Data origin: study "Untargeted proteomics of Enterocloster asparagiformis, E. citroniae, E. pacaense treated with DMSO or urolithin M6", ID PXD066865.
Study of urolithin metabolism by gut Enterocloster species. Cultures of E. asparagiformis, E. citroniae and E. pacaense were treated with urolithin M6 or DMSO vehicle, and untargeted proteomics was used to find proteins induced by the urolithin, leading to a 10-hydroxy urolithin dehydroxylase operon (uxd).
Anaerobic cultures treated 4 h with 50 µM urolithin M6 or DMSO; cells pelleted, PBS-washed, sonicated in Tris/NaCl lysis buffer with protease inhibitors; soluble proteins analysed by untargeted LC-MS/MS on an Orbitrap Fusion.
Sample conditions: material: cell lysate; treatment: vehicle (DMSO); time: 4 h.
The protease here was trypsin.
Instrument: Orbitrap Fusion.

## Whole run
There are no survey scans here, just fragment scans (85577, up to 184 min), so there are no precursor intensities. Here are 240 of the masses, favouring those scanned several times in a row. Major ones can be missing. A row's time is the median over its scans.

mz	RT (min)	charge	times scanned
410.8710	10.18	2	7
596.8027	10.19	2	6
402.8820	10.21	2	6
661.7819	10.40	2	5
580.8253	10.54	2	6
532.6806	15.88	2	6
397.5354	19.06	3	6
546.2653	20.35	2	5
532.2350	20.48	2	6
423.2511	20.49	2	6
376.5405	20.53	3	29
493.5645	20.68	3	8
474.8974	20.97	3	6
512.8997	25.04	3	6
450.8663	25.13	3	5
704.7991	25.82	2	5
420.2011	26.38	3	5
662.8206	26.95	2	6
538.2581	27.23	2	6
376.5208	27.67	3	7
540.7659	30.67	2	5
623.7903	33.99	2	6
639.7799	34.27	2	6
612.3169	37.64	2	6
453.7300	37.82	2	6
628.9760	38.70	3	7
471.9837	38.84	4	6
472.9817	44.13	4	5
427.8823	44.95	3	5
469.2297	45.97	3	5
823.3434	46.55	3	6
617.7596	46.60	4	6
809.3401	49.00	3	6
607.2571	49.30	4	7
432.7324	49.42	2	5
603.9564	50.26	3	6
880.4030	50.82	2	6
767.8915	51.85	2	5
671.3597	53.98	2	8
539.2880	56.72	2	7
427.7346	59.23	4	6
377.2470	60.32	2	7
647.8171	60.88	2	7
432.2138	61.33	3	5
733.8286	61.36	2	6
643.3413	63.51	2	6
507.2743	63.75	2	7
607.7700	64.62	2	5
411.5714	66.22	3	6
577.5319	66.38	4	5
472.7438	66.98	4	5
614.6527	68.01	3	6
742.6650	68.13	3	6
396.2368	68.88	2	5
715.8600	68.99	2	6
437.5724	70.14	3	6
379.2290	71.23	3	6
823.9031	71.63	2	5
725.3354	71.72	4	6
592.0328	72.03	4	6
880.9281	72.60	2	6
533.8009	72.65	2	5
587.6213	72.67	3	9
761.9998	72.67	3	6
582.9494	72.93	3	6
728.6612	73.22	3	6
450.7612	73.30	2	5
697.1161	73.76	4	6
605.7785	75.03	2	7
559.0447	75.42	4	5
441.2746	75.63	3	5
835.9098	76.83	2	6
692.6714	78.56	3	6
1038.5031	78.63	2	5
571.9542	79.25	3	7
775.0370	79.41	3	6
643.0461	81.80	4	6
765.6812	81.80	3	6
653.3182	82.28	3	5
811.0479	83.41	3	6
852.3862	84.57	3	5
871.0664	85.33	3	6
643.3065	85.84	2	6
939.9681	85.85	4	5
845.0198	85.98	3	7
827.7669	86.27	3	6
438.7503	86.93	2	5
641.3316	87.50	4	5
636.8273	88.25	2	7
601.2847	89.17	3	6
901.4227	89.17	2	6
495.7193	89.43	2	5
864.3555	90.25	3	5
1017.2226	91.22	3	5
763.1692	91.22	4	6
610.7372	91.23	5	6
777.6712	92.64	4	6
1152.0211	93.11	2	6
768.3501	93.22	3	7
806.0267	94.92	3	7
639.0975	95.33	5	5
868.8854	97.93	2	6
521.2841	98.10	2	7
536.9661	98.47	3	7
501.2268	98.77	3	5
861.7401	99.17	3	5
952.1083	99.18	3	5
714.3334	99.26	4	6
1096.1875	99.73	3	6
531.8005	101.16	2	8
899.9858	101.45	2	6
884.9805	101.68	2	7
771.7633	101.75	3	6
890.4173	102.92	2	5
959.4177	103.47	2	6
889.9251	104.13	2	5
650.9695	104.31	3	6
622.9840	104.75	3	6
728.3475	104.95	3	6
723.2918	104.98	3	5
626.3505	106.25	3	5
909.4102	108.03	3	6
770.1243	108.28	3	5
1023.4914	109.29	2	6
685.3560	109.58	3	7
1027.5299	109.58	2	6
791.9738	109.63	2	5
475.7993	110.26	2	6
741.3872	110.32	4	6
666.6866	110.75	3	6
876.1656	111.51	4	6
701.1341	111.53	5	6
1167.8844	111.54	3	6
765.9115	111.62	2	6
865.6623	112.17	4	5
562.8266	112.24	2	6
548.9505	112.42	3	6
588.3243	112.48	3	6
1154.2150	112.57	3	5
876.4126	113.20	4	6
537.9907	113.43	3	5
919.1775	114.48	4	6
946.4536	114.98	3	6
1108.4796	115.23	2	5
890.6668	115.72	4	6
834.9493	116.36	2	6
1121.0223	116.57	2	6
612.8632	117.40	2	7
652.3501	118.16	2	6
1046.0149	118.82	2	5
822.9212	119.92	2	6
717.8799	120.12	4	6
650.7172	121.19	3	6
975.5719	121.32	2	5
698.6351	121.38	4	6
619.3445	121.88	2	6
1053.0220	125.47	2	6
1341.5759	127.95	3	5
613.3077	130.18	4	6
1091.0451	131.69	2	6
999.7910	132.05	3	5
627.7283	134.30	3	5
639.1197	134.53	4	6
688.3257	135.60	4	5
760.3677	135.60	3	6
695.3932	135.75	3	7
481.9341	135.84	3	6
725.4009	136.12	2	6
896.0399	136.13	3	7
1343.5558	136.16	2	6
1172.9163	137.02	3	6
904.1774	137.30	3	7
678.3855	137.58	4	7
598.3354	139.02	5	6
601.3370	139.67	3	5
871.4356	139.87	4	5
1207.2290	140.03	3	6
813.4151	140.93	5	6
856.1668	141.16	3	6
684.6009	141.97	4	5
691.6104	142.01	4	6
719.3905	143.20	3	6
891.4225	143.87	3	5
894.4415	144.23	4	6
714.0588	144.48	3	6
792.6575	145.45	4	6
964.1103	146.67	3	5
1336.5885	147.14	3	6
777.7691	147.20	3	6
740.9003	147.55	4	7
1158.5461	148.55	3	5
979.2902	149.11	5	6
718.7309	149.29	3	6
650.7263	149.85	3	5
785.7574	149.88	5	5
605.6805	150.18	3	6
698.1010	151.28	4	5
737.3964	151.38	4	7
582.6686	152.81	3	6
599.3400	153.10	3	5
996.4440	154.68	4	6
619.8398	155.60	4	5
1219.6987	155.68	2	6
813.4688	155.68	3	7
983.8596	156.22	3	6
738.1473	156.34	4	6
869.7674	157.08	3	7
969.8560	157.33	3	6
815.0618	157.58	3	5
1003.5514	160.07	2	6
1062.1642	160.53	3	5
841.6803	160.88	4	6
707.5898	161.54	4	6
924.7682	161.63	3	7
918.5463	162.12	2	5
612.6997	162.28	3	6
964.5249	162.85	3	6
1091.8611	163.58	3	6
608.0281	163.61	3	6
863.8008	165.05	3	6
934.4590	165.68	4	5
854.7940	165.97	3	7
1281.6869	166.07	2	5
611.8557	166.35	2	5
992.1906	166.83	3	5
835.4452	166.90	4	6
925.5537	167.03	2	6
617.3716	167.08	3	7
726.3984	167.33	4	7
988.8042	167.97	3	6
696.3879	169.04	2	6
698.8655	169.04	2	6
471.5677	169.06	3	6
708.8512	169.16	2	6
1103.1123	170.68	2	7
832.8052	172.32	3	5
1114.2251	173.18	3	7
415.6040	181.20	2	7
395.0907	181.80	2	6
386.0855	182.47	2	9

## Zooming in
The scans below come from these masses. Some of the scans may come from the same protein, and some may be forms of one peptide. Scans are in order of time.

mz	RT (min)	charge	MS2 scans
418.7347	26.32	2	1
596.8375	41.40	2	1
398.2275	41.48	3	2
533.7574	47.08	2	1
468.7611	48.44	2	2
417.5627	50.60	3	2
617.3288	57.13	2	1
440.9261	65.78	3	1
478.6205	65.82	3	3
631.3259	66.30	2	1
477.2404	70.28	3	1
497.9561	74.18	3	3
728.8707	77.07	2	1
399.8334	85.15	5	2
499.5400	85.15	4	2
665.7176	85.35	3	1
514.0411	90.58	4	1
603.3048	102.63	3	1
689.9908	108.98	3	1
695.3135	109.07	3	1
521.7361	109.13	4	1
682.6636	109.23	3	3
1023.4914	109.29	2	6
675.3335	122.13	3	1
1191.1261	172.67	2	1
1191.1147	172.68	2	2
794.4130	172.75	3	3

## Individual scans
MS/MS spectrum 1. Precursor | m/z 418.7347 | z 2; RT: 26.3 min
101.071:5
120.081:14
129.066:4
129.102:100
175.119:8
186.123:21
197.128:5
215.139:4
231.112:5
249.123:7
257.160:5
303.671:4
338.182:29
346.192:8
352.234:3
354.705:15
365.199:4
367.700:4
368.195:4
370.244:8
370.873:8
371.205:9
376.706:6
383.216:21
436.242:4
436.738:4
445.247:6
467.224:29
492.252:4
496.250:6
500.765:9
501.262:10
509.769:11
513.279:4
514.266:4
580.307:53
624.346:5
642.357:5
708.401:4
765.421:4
Best hit: AGKIEYR (99%)
Source protein: Large ribosomal subunit protein uL1 (rplA, A0A3E2V0V4, Enterocloster citroniae)
Ions assigned:
  580.307 y4
  467.224 y3
  338.182 y2
  186.123 int. GK
  383.216 y6++
  354.705 y5++
  346.192 y5-NH3++
  175.119 y1
  370.244 b4
  257.160 b3
  101.071 a2
  708.401 y5
  765.421 y6
  129.066 b2
  352.234 b4-H2O

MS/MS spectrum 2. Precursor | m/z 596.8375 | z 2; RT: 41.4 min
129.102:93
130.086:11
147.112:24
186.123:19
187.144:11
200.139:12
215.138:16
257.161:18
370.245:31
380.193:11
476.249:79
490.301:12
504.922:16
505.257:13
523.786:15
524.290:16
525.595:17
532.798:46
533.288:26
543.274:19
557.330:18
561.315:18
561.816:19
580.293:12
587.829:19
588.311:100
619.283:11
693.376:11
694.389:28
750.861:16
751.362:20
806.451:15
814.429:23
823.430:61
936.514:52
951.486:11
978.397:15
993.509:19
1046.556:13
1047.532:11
Relative to scan 1, this peptide measures about 356.21 Da heavier. The peaks in common include scan 1's b3 and b4. Shifted by that mass, divided by the ion's charge: scan 1's y2 to 694.389 (y5 here), y3 to 823.430 (y6 here), y4 to 936.514 (y7 here), y6++ to 561.315 (y9++ here).
Best hit: AGKIEYRLDK (99%)
Source protein: Large ribosomal subunit protein uL1 (rplA, A0A3E2V0V4, Enterocloster citroniae)
Ions assigned:
  129.102 y1-H2O
  823.430 y6
  936.514 y7
  370.245 b4
  694.389 y5
  147.112 y1
  561.816 y9++ 13C
  587.829 p-H2O++
  257.161 b3
  561.315 y9++
  524.290 y8-NH3++
  523.786 b9++
  1046.556 b9
  130.086 y1-NH3

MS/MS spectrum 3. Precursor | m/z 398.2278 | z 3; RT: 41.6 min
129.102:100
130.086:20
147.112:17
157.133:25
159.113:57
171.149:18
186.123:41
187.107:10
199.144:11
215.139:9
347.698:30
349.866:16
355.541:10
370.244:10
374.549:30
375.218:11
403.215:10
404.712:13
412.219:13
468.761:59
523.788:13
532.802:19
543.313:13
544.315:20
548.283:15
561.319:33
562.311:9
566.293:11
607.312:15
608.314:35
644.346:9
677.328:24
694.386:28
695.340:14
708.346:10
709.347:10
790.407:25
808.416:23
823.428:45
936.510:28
The same neutral mass as scan 2, at another charge and at about the same time. The peaks in common include scan 2's b4, b9++, y1, y5, y6, y7 and y9++.
Best hit: AGKIEYRLDK (99%)
Source protein: Large ribosomal subunit protein uL1 (rplA, A0A3E2V0V4, Enterocloster citroniae)
Ions assigned:
  129.102 y1-H2O
  468.761 y7++
  823.428 y6
  561.319 y9++
  374.549 y9+++
  347.698 y5++
  694.386 y5
  936.510 y7
  130.086 y1-NH3
  532.802 y8++
  147.112 y1
  548.283 int. YRLD
  412.219 y6++
  523.788 b9++
  375.218 y3
  370.244 b4
  355.541 y8+++
  403.215 y6-H2O++
  644.346 b6-H2O

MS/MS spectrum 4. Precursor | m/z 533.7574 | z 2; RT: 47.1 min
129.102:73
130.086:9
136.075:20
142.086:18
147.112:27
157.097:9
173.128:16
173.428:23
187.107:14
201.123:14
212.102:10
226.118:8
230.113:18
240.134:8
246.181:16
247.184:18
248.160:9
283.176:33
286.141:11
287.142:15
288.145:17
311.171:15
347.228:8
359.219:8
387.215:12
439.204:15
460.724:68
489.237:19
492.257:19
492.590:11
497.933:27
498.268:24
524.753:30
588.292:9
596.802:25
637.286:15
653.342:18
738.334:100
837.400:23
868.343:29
Best hit: AGTVT[Formyl]M[Oxidation]DVTK (75%) / another sequence or form (25%)
Source protein: Large ribosomal subunit protein uL1 (rplA, A0A3E2V0V4, Enterocloster citroniae), if the peptide is right
Ions assigned:
  738.334 y6
  129.102 y1-H2O
  460.724 y8-H2O++
  524.753 p-H2O++
  147.112 y1
  837.400 y7
  489.237 y9-H2O++
  230.113 b3
  311.171 b4-H2O
  212.102 b3-H2O
  130.086 y1-NH3
  248.160 y2
  347.228 y3

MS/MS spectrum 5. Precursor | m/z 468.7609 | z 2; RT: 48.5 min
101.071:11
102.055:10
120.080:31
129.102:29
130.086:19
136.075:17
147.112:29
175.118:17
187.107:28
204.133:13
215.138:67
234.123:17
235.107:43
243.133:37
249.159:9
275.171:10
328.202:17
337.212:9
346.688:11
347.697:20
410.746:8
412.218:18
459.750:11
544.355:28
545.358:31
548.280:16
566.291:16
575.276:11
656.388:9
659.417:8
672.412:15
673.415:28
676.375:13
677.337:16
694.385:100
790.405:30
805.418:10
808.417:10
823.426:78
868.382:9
Compared with scan 2, the neutral mass is about 256.15 Da lighter. Recurring here: scan 2's y1, y5 and y6. Moved by the same mass: that scan's b9 to 790.405 (b6 here).
Best hit: IEYRLDK (80%) / another sequence or form (20%)
Source protein: Large ribosomal subunit protein uL1 (rplA, A0A3E2V0V4, Enterocloster citroniae), if the peptide is right
Ions assigned:
  694.385 y5
  823.426 y6
  215.138 a2
  243.133 b2
  790.405 b6
  129.102 y1-H2O
  147.112 y1
  347.697 y5++
  130.086 y1-NH3
  412.218 y6++
  136.075 immonium Y
  548.280 int. YRLD
  676.375 y5-H2O
  459.750 p-H2O++
  805.418 y6-H2O
  102.055 immonium E

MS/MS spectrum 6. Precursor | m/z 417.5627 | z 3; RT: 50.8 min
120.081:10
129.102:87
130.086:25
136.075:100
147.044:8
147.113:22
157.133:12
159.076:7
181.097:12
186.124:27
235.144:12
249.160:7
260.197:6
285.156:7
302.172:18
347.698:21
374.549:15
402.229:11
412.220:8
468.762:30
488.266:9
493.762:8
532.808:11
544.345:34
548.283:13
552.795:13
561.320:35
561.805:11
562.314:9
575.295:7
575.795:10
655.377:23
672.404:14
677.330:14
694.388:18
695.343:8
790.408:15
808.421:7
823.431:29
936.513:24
Best hit: unidentified

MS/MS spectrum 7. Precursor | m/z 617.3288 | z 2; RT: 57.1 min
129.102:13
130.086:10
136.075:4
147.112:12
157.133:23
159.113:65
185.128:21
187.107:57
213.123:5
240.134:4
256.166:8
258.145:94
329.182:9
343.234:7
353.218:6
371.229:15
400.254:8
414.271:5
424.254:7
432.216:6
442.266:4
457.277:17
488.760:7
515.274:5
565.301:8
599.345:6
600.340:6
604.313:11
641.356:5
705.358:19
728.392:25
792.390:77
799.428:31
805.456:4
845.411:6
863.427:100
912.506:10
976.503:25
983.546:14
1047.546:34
Best hit: SVALASTM[Oxidation]GPGVK (99%)
Source protein: Large ribosomal subunit protein uL1 (rplA, A0A3E2V0V4, Enterocloster citroniae)
Ions assigned:
  863.427 y9
  258.145 b3
  792.390 y8
  159.113 a2
  187.107 b2
  1047.546 y11
  799.428 y9-CH4SO
  976.503 y10
  728.392 y8-CH4SO
  157.133 int. AL-CO
  185.128 int. AL
  705.358 y7
  457.277 y5
  371.229 b4
  983.546 y11-CH4SO
  129.102 y1-H2O
  147.112 y1
  604.313 y6
  130.086 y1-NH3
  400.254 y4
  565.301 y12-NH3++
  256.166 int. ALA
  488.760 y10++
  343.234 a4
  424.254 b5-H2O
  845.411 y9-H2O
  432.216 y9++
  353.218 b4-H2O
  515.274 y11-H2O++
  641.356 y7-CH4SO
  414.271 a5
  240.134 b3-H2O
  442.266 b5

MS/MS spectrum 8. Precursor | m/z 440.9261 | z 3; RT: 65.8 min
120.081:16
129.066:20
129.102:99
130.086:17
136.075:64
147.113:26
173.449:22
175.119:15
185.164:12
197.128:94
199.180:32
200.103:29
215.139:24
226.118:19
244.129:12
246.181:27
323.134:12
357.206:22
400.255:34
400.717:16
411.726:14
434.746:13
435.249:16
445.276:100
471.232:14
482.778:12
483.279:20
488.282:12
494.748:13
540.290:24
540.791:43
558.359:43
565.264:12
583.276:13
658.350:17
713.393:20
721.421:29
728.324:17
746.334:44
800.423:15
Best hit: DKTNIIHVPVGK (65%) / another sequence or form (35%)
Source protein: Large ribosomal subunit protein uL1 (rplA, A0A3E2V0V4, Enterocloster citroniae), if the peptide is right
Ions assigned:
  129.102 y1-H2O
  400.255 y4
  147.113 y1
  226.118 b2-H2O
  130.086 y1-NH3
  435.249 p-NH3+++
  411.726 b7++
  244.129 b2

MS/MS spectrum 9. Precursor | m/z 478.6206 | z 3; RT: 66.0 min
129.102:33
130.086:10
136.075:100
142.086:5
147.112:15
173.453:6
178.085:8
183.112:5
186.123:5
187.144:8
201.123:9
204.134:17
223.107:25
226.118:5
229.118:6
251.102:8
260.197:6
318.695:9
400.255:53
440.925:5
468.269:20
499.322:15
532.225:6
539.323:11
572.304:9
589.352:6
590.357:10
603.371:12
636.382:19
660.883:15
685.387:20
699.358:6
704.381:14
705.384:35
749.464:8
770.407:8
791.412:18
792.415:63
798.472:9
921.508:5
Best hit: LDKTNIIHVPVGK (99%)
Source protein: Large ribosomal subunit protein uL1 (rplA, A0A3E2V0V4, Enterocloster citroniae)
Ions assigned:
  400.255 y4
  129.102 y1-H2O
  468.269 b8++
  685.387 b6
  636.382 y6
  204.134 y2
  499.322 y5
  660.883 y12++
  147.112 y1
  603.371 y11++
  539.323 y10++
  130.086 y1-NH3
  798.472 b7
  572.304 b5
  318.695 y6++
  201.123 a2
  749.464 y7
  229.118 b2
  440.925 y12+++
  186.123 y2-H2O

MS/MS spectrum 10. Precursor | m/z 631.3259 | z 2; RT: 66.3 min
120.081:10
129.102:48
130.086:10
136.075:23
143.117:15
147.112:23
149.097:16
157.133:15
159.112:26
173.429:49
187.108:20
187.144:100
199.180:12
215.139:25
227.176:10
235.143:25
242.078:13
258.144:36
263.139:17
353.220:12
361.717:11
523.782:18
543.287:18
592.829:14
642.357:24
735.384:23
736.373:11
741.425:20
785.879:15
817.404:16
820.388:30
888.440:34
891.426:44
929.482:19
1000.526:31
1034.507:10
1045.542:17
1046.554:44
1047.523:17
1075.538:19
Best hit: SVALAS[Formyl]TM[Oxidation]GPGVK (30%) / SVALAST[Formyl]M[Oxidation]GPGVK (10%) / another sequence or form (60%)
Localization is not certain.
Source protein: Large ribosomal subunit protein uL1 (rplA, A0A3E2V0V4, Enterocloster citroniae), if the peptide is right
Ions assigned under the best match:
  129.102 y1-H2O
  891.426 y9
  258.144 b3
  820.388 y8
  159.112 a2
  147.112 y1
  187.108 b2
  1075.538 y11
  353.220 b4-H2O
  130.086 y1-NH3

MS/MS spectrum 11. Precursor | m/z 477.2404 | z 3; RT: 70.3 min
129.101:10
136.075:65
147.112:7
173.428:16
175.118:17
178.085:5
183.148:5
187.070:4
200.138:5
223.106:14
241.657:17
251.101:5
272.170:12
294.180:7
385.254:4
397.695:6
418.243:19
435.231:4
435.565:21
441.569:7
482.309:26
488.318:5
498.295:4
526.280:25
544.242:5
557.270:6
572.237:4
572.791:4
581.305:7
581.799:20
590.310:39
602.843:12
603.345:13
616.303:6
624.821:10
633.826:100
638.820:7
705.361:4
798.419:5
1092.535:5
Best hit: YSQTDLIRYDR (95%)
Source protein: Sulfite reductase, subunit A (asrA, C0D1V9, [Clostridium] asparagiforme)
Ions assigned:
  633.826 y10++
  136.075 immonium Y
  590.310 y9++
  526.280 y8++
  581.799 y9-NH3++
  418.243 y6++
  175.118 y1
  223.106 a2
  624.821 y10-H2O++
  581.305 y9-H2O++
  251.101 b2
  705.361 y5-NH3

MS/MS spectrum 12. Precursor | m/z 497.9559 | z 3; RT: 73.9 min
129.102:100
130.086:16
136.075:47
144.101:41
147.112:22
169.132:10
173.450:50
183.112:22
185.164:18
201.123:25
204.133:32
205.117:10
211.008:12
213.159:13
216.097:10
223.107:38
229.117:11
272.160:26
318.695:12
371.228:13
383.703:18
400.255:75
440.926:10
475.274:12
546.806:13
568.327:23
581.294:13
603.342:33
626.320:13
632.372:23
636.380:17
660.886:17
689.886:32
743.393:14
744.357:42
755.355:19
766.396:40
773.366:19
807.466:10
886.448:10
Best hit: LDK[Carboxymethyl]TNIIHVPVGK (40%) / another sequence or form (60%)
Source protein: Large ribosomal subunit protein uL1 (rplA, A0A3E2V0V4, Enterocloster citroniae), if the peptide is right
Ions assigned:
  129.102 y1-H2O
  400.255 y4
  204.133 y2
  689.886 y12++
  201.123 a2
  632.372 y11++
  147.112 y1
  636.380 y6
  130.086 y1-NH3
  743.393 b6
  546.806 b9++
  318.695 y6++
  229.117 b2

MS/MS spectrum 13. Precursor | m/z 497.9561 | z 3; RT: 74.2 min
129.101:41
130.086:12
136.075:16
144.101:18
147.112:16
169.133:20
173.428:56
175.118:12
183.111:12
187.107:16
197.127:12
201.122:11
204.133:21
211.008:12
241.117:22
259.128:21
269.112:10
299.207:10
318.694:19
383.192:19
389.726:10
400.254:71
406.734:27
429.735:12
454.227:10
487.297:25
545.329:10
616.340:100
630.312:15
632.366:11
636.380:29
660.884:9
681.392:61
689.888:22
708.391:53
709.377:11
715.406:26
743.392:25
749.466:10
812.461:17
Against scan 9, the neutral mass is about 58.01 Da heavier. Shared peaks include that scan's y1, y2, y4, y6, y6++ and y7. Shifted by that mass, divided by the ion's charge: scan 9's b5 to 630.312, b6 to 743.392, y11++ to 632.366, y12++ to 689.888.
Best hit: LDK[Carboxymethyl]TNIIHVPVGK (70%) / another sequence or form (30%)
Source protein: Large ribosomal subunit protein uL1 (rplA, A0A3E2V0V4, Enterocloster citroniae), if the peptide is right
Ions assigned:
  400.254 y4
  129.101 y1-H2O
  636.380 y6
  743.392 b6
  689.888 y12++
  204.133 y2
  318.694 y6++
  147.112 y1
  187.107 y2-NH3
  630.312 b5
  130.086 y1-NH3
  632.366 y11++
  201.122 a2
  749.466 y7

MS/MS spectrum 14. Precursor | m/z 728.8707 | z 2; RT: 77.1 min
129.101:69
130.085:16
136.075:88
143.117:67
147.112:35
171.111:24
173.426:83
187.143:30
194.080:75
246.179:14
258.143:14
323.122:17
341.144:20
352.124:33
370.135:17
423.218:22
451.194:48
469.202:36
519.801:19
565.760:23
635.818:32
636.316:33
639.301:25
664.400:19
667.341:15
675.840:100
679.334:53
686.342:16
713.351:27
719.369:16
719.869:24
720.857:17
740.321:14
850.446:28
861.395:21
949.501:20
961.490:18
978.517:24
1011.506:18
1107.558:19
Best hit: VSYEQADKIFEK (99%)
Source protein: Sulfite reductase, subunit A (asrA, C0D1V9, [Clostridium] asparagiforme)
Ions assigned:
  136.075 immonium Y
  129.101 y1-H2O
  679.334 y11++
  147.112 y1
  636.316 y10++ 13C
  635.818 y10++
  850.446 y7
  719.869 p-H2O++
  978.517 y8
  423.218 y3
  1107.558 y9
  664.400 y5
  961.490 y8-NH3
  130.085 y1-NH3
  258.143 y2-H2O

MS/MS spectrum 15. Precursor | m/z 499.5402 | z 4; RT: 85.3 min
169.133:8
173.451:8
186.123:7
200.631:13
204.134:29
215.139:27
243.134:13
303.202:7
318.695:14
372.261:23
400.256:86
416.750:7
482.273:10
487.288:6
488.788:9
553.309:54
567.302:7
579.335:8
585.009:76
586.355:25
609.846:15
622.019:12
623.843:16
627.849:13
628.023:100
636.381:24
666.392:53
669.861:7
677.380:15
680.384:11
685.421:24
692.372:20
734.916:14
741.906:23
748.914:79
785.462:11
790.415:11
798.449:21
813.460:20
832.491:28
Compared with scan 9, this peptide measures about 561.29 Da heavier. The peaks in common include scan 9's y2, y4, y6 and y6++. Shifted by that mass, divided by the ion's charge: scan 9's b2 to 790.415 (b6 here), b8++ to 748.914 (b12++ here), y12+++ to 628.023 (y16+++ here).
Best hit: IEYRLDKTNIIHVPVGK (99%)
Source protein: Large ribosomal subunit protein uL1 (rplA, A0A3E2V0V4, Enterocloster citroniae)
Ions assigned:
  628.023 y16+++
  400.256 y4
  748.914 b12++
  585.009 y15+++
  204.134 y2
  215.139 a2
  636.381 y6
  798.449 b13++
  623.843 b10++
  318.695 y6++
  243.134 b2
  200.631 y4++
  680.384 b11++
  790.415 b6
  186.123 y2-H2O
  567.302 b9++
  303.202 y3

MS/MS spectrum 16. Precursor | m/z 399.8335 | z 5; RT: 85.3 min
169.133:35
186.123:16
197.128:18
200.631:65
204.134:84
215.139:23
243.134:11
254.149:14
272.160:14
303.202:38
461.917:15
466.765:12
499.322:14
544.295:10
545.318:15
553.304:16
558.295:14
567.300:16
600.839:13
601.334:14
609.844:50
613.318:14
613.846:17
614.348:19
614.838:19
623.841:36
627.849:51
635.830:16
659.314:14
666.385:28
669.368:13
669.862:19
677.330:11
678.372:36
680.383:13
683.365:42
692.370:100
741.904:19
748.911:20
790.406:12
The same neutral mass as scan 15, at another charge and at about the same time. Shared peaks include scan 15's b6, b9++, b10++, b11++, b12++, y2, y3 and y4++.
Best hit: IEYRLDKTNIIHVPVGK (99%)
Source protein: Large ribosomal subunit protein uL1 (rplA, A0A3E2V0V4, Enterocloster citroniae)
Ions assigned:
  204.134 y2
  200.631 y4++
  303.202 y3
  623.841 b10++
  215.139 a2
  748.911 b12++
  614.838 b10-H2O++
  186.123 y2-H2O
  567.300 b9++
  254.149 int. PVG
  499.322 y5
  558.295 b9-H2O++
  680.383 b11++
  790.406 b6
  243.134 b2

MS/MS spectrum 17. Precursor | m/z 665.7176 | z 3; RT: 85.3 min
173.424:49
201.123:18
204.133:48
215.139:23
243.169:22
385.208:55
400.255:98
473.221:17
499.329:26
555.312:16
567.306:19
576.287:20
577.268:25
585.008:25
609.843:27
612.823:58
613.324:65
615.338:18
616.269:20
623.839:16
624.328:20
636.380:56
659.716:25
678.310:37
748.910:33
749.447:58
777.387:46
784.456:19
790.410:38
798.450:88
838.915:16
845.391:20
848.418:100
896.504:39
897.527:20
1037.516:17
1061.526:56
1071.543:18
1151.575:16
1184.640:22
Same neutral mass as scan 16, in a different charge state and at about the same time. The peaks in common include that scan's b6, b9++, b10++, b12++, y2 and y5.
Best hit: IEYRLDKTNIIHVPVGK (90%)
Source protein: Large ribosomal subunit protein uL1 (rplA, A0A3E2V0V4, Enterocloster citroniae)
Ions assigned:
  400.255 y4
  798.450 b13++
  636.380 y6
  204.133 y2
  896.504 b15++
  790.410 b6
  748.910 b12++
  499.329 y5
  585.008 y15+++
  659.716 p-H2O+++
  215.139 a2
  567.306 b9++
  615.338 b10-NH3++
  623.839 b10++

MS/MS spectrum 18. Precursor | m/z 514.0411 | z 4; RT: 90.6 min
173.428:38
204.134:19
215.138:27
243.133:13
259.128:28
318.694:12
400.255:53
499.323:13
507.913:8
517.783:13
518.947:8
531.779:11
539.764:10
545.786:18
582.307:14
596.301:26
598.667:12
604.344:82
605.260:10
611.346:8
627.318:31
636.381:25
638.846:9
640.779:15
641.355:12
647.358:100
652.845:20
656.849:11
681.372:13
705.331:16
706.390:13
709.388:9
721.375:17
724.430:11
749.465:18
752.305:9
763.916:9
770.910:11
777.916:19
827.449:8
Relative to scan 15, this peptide measures about 58.00 Da heavier. Recurring here: scan 15's b2, y2, y4, y6 and y6++. Shifted by that mass, divided by the ion's charge: that scan's b9++ to 596.301, b10++ to 652.845, b11++ to 709.388, b12++ to 777.916, b13++ to 827.449.
Best hit: IEYRLDK[Carboxymethyl]TNIIHVPVGK (65%) / another sequence or form (35%)
Source protein: Large ribosomal subunit protein uL1 (rplA, A0A3E2V0V4, Enterocloster citroniae), if the peptide is right
Ions assigned:
  647.358 y16+++
  604.344 y15+++
  400.255 y4
  215.138 a2
  596.301 b9++
  636.381 y6
  652.845 b10++
  204.134 y2
  777.916 b12++
  749.465 y7
  243.133 b2
  499.323 y5
  681.372 y12-NH3++
  318.694 y6++
  709.388 b11++
  518.947 b12+++
  827.449 b13++

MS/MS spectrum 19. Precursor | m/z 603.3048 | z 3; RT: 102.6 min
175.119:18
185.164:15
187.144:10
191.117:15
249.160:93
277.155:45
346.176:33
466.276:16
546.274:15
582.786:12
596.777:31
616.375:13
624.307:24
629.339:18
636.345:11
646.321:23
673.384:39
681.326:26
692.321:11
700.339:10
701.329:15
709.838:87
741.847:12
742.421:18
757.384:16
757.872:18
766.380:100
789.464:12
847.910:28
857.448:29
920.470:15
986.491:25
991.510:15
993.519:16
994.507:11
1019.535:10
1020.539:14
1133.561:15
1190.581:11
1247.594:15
Best hit: IYLGNGGFEDLYYKR (99%)
Source protein: Sulfite reductase, subunit A (asrA, C0D1V9, [Clostridium] asparagiforme)
Ions assigned:
  766.380 y13++
  249.160 a2
  709.838 y12++
  277.155 b2
  857.448 y6
  847.910 y14++
  681.326 y11++
  986.491 y7
  624.307 y10++
  742.421 y5
  175.119 y1
  629.339 y4
  757.872 y13-NH3++
  466.276 y3
  701.329 y12-NH3++
  1247.594 y10
  1133.561 y8
  1190.581 y9

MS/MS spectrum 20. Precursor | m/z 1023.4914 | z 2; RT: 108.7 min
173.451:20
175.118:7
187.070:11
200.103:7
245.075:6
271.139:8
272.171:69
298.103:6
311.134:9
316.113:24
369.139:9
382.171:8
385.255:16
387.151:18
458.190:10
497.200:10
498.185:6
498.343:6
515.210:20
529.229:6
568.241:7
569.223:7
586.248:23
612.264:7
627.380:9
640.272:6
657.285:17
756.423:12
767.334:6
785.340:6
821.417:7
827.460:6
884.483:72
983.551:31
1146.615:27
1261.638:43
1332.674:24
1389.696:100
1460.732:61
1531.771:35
Best hit: ADEAQAAGADYVGAEELIPR (99%)
Source protein: Large ribosomal subunit protein uL1 (rplA, A0A3E2V0V4, Enterocloster citroniae)
Ions assigned:
  1389.696 y13
  884.483 y8
  272.171 y2
  1460.732 y14
  1261.638 y11
  1531.771 y15
  983.551 y9
  1146.615 y10
  1332.674 y12
  316.113 b3
  586.248 b6
  515.210 b5
  387.151 b4
  657.285 b7
  385.255 y3
  756.423 y6
  187.070 b2
  497.200 b5-H2O
  627.380 y5
  369.139 b4-H2O
  271.139 int. AQA
  175.118 y1
  569.223 b6-NH3
  200.103 int. AQ
  821.417 y16-H2O++
  568.241 b6-H2O
  245.075 int. DE
  498.185 b5-NH3
  827.460 y7
  498.343 y4
  298.103 b3-H2O
  767.334 b9-H2O
  785.340 b9

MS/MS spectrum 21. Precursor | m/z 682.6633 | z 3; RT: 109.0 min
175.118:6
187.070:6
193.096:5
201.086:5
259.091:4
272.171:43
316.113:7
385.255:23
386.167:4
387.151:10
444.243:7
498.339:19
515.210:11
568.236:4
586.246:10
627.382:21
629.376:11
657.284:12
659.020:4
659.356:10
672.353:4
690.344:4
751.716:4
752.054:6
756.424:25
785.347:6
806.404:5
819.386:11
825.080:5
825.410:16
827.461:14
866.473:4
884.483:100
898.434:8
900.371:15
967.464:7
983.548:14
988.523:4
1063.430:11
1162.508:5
Same neutral mass as scan 20, in a different charge state and at about the same time. Recurring here: that scan's y2, y3, y4, y5, y6, y7, y8 and y9.
Best hit: ADEAQAAGADYVGAEELIPR (99%)
Source protein: Large ribosomal subunit protein uL1 (rplA, A0A3E2V0V4, Enterocloster citroniae)
Ions assigned:
  884.483 y8
  272.171 y2
  756.424 y6
  385.255 y3
  627.382 y5
  498.339 y4
  900.371 b10
  983.548 y9
  827.461 y7
  657.284 b7
  1063.430 b11
  515.210 b5
  586.246 b6
  387.151 b4
  316.113 b3
  785.347 b9
  175.118 y1
  187.070 b2
  201.086 int. EA
  1162.508 b12
  866.473 y8-H2O
  259.091 int. EE
  568.236 b6-H2O

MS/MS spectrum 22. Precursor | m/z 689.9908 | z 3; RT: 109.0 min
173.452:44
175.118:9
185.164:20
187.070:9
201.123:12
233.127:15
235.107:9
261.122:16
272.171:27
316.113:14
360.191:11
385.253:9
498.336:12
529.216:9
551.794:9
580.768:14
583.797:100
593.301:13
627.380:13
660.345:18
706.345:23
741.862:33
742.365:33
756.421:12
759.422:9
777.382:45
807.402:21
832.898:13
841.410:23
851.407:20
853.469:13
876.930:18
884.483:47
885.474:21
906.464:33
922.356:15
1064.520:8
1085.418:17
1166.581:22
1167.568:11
Relative to scan 20, this peptide measures about 21.98 Da heavier. The peaks in common include that scan's b3, y1, y2, y3, y4, y5, y6 and y8.
Best hit: ADEAQAAGADYVGAEELIPR with a sodium ion in place of a proton (+21.982 Da) (unlocalised) (90%)
Source protein: Large ribosomal subunit protein uL1 (rplA, A0A3E2V0V4, Enterocloster citroniae)
Ions assigned:
  884.483 y8
  777.382 y15++
  742.365 y14++ 13C
  741.862 y14++
  272.171 y2
  706.345 y13++
  841.410 y16++
  876.930 y17++
  1085.418 b11
  922.356 b10
  316.113 b3
  627.380 y5
  832.898 y16-NH3++
  498.336 y4
  756.421 y6
  385.253 y3
  187.070 b2
  175.118 y1

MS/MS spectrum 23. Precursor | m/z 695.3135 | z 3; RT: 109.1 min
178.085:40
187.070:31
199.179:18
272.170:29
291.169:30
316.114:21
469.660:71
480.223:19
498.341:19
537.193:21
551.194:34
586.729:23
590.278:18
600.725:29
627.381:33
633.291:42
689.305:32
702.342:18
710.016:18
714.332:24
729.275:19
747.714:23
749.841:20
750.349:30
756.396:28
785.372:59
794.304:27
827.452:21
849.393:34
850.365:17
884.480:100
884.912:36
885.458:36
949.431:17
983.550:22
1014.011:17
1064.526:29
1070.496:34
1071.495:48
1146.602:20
Compared with scan 20, the neutral mass is about 37.95 Da heavier. Recurring here: scan 20's b3, y2, y4, y5, y7, y8, y9 and y10.
Best hit: ADEAQAAGADYVGAEELIPR with a calcium ion in place of two protons (+37.947 Da); the site is not settled (90%)
Source protein: Large ribosomal subunit protein uL1 (rplA, A0A3E2V0V4, Enterocloster citroniae)
Ions assigned:
  884.480 y8
  785.372 y15++
  633.291 y18+++
  884.912 y17++
  849.393 y16++
  627.381 y5
  689.305 p-H2O+++
  187.070 b2
  750.349 y14++ 13C
  272.170 y2
  714.332 y13++
  983.550 y9
  827.452 y7
  316.114 b3
  1146.602 y10
  749.841 y14++
  498.341 y4
  590.278 y17+++
  949.431 y18++

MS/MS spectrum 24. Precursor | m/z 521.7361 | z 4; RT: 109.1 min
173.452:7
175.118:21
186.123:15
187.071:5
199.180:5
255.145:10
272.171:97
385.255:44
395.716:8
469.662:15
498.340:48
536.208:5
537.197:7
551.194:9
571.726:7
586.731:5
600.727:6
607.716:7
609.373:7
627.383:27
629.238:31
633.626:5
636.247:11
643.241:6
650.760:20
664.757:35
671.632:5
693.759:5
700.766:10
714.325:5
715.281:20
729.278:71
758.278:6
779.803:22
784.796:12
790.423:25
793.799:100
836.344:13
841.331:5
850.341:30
Best hit: ADEAQAAGADYVGAEELIPR plus a calcium ion in place of two protons (+37.947 Da), site not determined (40%) / another sequence or form (60%)
Source protein: Large ribosomal subunit protein uL1 (rplA, A0A3E2V0V4, Enterocloster citroniae), if the peptide is right
Ions assigned:
  272.171 y2
  498.340 y4
  385.255 y3
  627.383 y5
  175.118 y1
  255.145 y2-NH3
  609.373 y5-H2O
  187.071 b2
  714.325 y13++

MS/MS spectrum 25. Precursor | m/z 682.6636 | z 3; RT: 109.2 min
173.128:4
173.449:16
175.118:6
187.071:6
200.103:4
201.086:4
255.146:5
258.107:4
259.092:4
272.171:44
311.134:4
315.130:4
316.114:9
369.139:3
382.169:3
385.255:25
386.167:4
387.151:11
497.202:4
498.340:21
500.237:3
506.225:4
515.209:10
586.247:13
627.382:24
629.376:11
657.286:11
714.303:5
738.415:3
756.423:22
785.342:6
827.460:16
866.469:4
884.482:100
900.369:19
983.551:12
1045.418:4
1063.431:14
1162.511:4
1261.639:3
Same neutral mass as scan 20, in a different charge state. Recurring here: scan 20's y3, y4, y5, y6, y7, y8, y9 and y11.
Best hit: ADEAQAAGADYVGAEELIPR (99%)
Source protein: Large ribosomal subunit protein uL1 (rplA, A0A3E2V0V4, Enterocloster citroniae)
Ions assigned:
  884.482 y8
  272.171 y2
  385.255 y3
  627.382 y5
  756.423 y6
  498.340 y4
  900.369 b10
  827.460 y7
  1063.431 b11
  586.247 b6
  983.551 y9
  387.151 b4
  657.286 b7
  515.209 b5
  316.114 b3
  175.118 y1
  187.071 b2
  785.342 b9
  714.303 b8
  255.146 y2-NH3
  201.086 int. EA
  497.202 b5-H2O
  315.130 int. AGAD
  1045.418 b11-H2O
  866.469 y8-H2O
  200.103 int. AQ
  259.092 int. EE
  258.107 int. GAE
  369.139 b4-H2O
  1261.639 y11
  738.415 y6-H2O

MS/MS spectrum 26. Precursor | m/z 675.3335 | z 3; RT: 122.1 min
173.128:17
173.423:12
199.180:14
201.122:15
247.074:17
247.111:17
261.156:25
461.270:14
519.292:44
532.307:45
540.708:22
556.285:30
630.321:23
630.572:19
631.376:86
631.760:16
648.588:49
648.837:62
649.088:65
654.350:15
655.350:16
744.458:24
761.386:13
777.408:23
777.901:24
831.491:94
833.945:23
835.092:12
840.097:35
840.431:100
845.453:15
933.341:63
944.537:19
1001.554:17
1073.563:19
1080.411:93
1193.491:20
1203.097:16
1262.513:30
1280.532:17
Best hit: C[+58.0055]IDRC[+58.0055]PEFISIVATVNK (90%)
Source protein: Sulfite reductase, subunit A (asrA, C0D1V9, [Clostridium] asparagiforme)
Ions assigned:
  831.491 y8
  1080.411 b8
  631.376 y6
  933.341 b7
  532.307 y5
  1262.513 b10-H2O
  261.156 y2
  744.458 y7
  540.708 b8++
  1193.491 b9
  247.111 a2
  173.128 int. IS-CO
  1280.532 b10
  631.760 b10-H2O++
  201.122 int. IS
  461.270 y4

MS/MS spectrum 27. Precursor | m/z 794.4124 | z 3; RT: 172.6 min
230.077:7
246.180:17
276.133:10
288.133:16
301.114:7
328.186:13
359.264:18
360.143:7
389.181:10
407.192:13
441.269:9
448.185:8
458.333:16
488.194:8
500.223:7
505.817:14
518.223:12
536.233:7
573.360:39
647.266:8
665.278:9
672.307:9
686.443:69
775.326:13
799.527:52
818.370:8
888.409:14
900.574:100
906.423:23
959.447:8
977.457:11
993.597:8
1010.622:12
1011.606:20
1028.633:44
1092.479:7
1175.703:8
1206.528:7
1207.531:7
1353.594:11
Best hit: ASFTEEQLADNFQTLIDVIVK (99%)
Source protein: Large ribosomal subunit protein uL1 (rplA, A0A3E2V0V4, Enterocloster citroniae)
Ions assigned:
  900.574 y8
  686.443 y6
  799.527 y7
  1028.633 y9
  573.360 y5
  906.423 b8
  1011.606 y9-NH3
  359.264 y3
  246.180 y2
  458.333 y4
  288.133 b3-H2O
  888.409 b8-H2O
  505.817 y9-H2O++
  775.326 b7-H2O
  407.192 b4
  328.186 int. IDV
  1010.622 y9-H2O
  518.223 b5-H2O
  977.457 b9
  1353.594 b12
  276.133 int. FQ
  389.181 b4-H2O
  665.278 b6
  441.269 int. LIDV
  647.266 b6-H2O
  1175.703 y10
  959.447 b9-H2O
  488.194 int. TEEQ
  448.185 int. ADNF
  301.114 int. ADN
  536.233 b5
  230.077 int. DN
  1206.528 b11
  1207.531 b11 13C
  1092.479 b10

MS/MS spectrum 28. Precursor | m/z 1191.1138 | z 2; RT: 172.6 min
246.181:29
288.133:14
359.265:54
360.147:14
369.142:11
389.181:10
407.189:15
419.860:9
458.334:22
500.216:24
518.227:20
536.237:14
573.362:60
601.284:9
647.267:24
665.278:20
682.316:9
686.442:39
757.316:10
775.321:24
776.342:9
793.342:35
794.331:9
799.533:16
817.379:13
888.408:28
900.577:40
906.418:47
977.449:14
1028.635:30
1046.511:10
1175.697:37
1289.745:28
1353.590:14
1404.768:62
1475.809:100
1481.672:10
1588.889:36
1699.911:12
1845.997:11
Same neutral mass as scan 27, at another charge and at about the same time. Shared peaks include that scan's y3, y4, y5, y6, y7, y8, y9 and y10.
Best hit: ASFTEEQLADNFQTLIDVIVK (99%)
Source protein: Large ribosomal subunit protein uL1 (rplA, A0A3E2V0V4, Enterocloster citroniae)
Ions assigned:
  1475.809 y13
  1404.768 y12
  573.362 y5
  359.265 y3
  906.418 b8
  900.577 y8
  686.442 y6
  1175.697 y10
  1588.889 y14
  793.342 b7
  1028.635 y9
  246.181 y2
  888.408 b8-H2O
  1289.745 y11
  647.267 b6-H2O
  775.321 b7-H2O
  458.334 y4
  518.227 b5-H2O
  665.278 b6
  799.533 y7
  407.189 b4
  536.237 b5
  1353.590 b12
  977.449 b9
  288.133 b3-H2O
  1699.911 y15-NH3
  1845.997 y16
  389.181 b4-H2O
  1481.672 b13

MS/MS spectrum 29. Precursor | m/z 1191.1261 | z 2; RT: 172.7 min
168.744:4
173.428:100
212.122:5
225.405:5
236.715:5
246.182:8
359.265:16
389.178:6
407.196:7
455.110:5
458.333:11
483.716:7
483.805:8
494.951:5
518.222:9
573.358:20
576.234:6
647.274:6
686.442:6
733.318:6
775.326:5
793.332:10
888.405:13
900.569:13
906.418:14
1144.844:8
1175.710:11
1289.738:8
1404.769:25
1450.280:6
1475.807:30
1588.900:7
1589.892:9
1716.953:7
The same neutral mass as scan 27, in a different charge state and at about the same time. The peaks in common include that scan's b8, y2, y3, y4, y5, y6, y8 and y10.
Best hit: ASFTEEQLADNFQTLIDVIVK (90%)
Source protein: Large ribosomal subunit protein uL1 (rplA, A0A3E2V0V4, Enterocloster citroniae)
Ions assigned:
  1475.807 y13
  1404.769 y12
  573.358 y5
  359.265 y3
  906.418 b8
  900.569 y8
  888.405 b8-H2O
  458.333 y4
  1175.710 y10
  793.332 b7
  518.222 b5-H2O
  1589.892 y14 13C
  1289.738 y11
  246.182 y2
  1588.900 y14
  407.196 b4
  1716.953 y15
  686.442 y6
  647.274 b6-H2O
  389.178 b4-H2O
  775.326 b7-H2O

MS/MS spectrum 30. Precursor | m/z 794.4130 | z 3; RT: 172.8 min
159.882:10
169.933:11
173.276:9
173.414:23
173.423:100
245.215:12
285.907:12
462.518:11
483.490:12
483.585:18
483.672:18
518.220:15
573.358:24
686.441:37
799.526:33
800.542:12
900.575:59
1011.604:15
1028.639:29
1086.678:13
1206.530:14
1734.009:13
The same precursor as scan 27 and at about the same time. Shared peaks include scan 27's b11, y5, y6, y7, y8 and y9.
Best hit: ASFTEEQLADNFQTLIDVIVK (90%)
Source protein: Large ribosomal subunit protein uL1 (rplA, A0A3E2V0V4, Enterocloster citroniae)
Ions assigned:
  900.575 y8
  686.441 y6
  799.526 y7
  1028.639 y9
  573.358 y5
  1011.604 y9-NH3
  518.220 b5-H2O
  1206.530 b11

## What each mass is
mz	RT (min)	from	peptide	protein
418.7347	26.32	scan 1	AGKIEYR	rplA
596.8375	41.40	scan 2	AGKIEYRLDK	rplA
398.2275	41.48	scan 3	AGKIEYRLDK	rplA
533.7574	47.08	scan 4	AGTVT[Formyl]M[Oxidation]DVTK (uncertain)	rplA, if the peptide is right
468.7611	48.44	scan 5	IEYRLDK (uncertain)	rplA, if the peptide is right
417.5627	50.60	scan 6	unassigned	-
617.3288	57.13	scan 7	SVALASTM[Oxidation]GPGVK	rplA
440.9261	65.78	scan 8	DKTNIIHVPVGK (uncertain)	rplA, if the peptide is right
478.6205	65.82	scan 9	LDKTNIIHVPVGK	rplA
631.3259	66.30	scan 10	SVALAS[Formyl]TM[Oxidation]GPGVK (only a guess)	rplA, if the peptide is right
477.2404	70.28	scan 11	YSQTDLIRYDR	asrA
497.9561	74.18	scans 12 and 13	LDK[Carboxymethyl]TNIIHVPVGK (uncertain)	rplA, if the peptide is right
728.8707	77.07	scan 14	VSYEQADKIFEK	asrA
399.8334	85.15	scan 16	IEYRLDKTNIIHVPVGK	rplA
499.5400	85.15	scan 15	IEYRLDKTNIIHVPVGK	rplA
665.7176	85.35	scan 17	IEYRLDKTNIIHVPVGK	rplA
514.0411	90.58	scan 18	IEYRLDK[Carboxymethyl]TNIIHVPVGK (uncertain)	rplA, if the peptide is right
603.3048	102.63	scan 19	IYLGNGGFEDLYYKR	asrA
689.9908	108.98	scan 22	ADEAQAAGADYVGAEELIPR with a sodium ion in place of a proton (+21.982 Da); the site is not settled	rplA
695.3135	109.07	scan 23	ADEAQAAGADYVGAEELIPR and a calcium ion in place of two protons (+37.947 Da), position not fixed by the fragments	rplA
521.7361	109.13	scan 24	ADEAQAAGADYVGAEELIPR with a calcium ion in place of two protons (+37.947 Da) (unlocalised) (only a guess)	rplA, if the peptide is right
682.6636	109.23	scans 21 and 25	ADEAQAAGADYVGAEELIPR	rplA
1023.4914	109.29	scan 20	ADEAQAAGADYVGAEELIPR	rplA
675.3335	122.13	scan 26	C[+58.0055]IDRC[+58.0055]PEFISIVATVNK	asrA
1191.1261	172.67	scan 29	ASFTEEQLADNFQTLIDVIVK	rplA
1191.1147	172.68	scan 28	ASFTEEQLADNFQTLIDVIVK	rplA
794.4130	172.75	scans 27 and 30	ASFTEEQLADNFQTLIDVIVK	rplA

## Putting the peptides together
- Scans 1, 2, 3, 7, 9, 15, 16, 17, 20, 21, 22, 23, 25, 27, 28, 29 and 30: 7 peptides of Large ribosomal subunit protein uL1 (rplA, A0A3E2V0V4, Enterocloster citroniae). These scans cover residues 83-102, 158-198 and 211-223 of its 231 residues. Scans 4, 5, 8, 10, 12, 13, 18 and 24 may belong here too.
- Scans 11, 14, 19 and 26: 4 peptides of Sulfite reductase, subunit A (asrA, C0D1V9, [Clostridium] asparagiforme). These scans cover residues 14-25, 44-54, 118-132 and 323-339 of its 352 residues.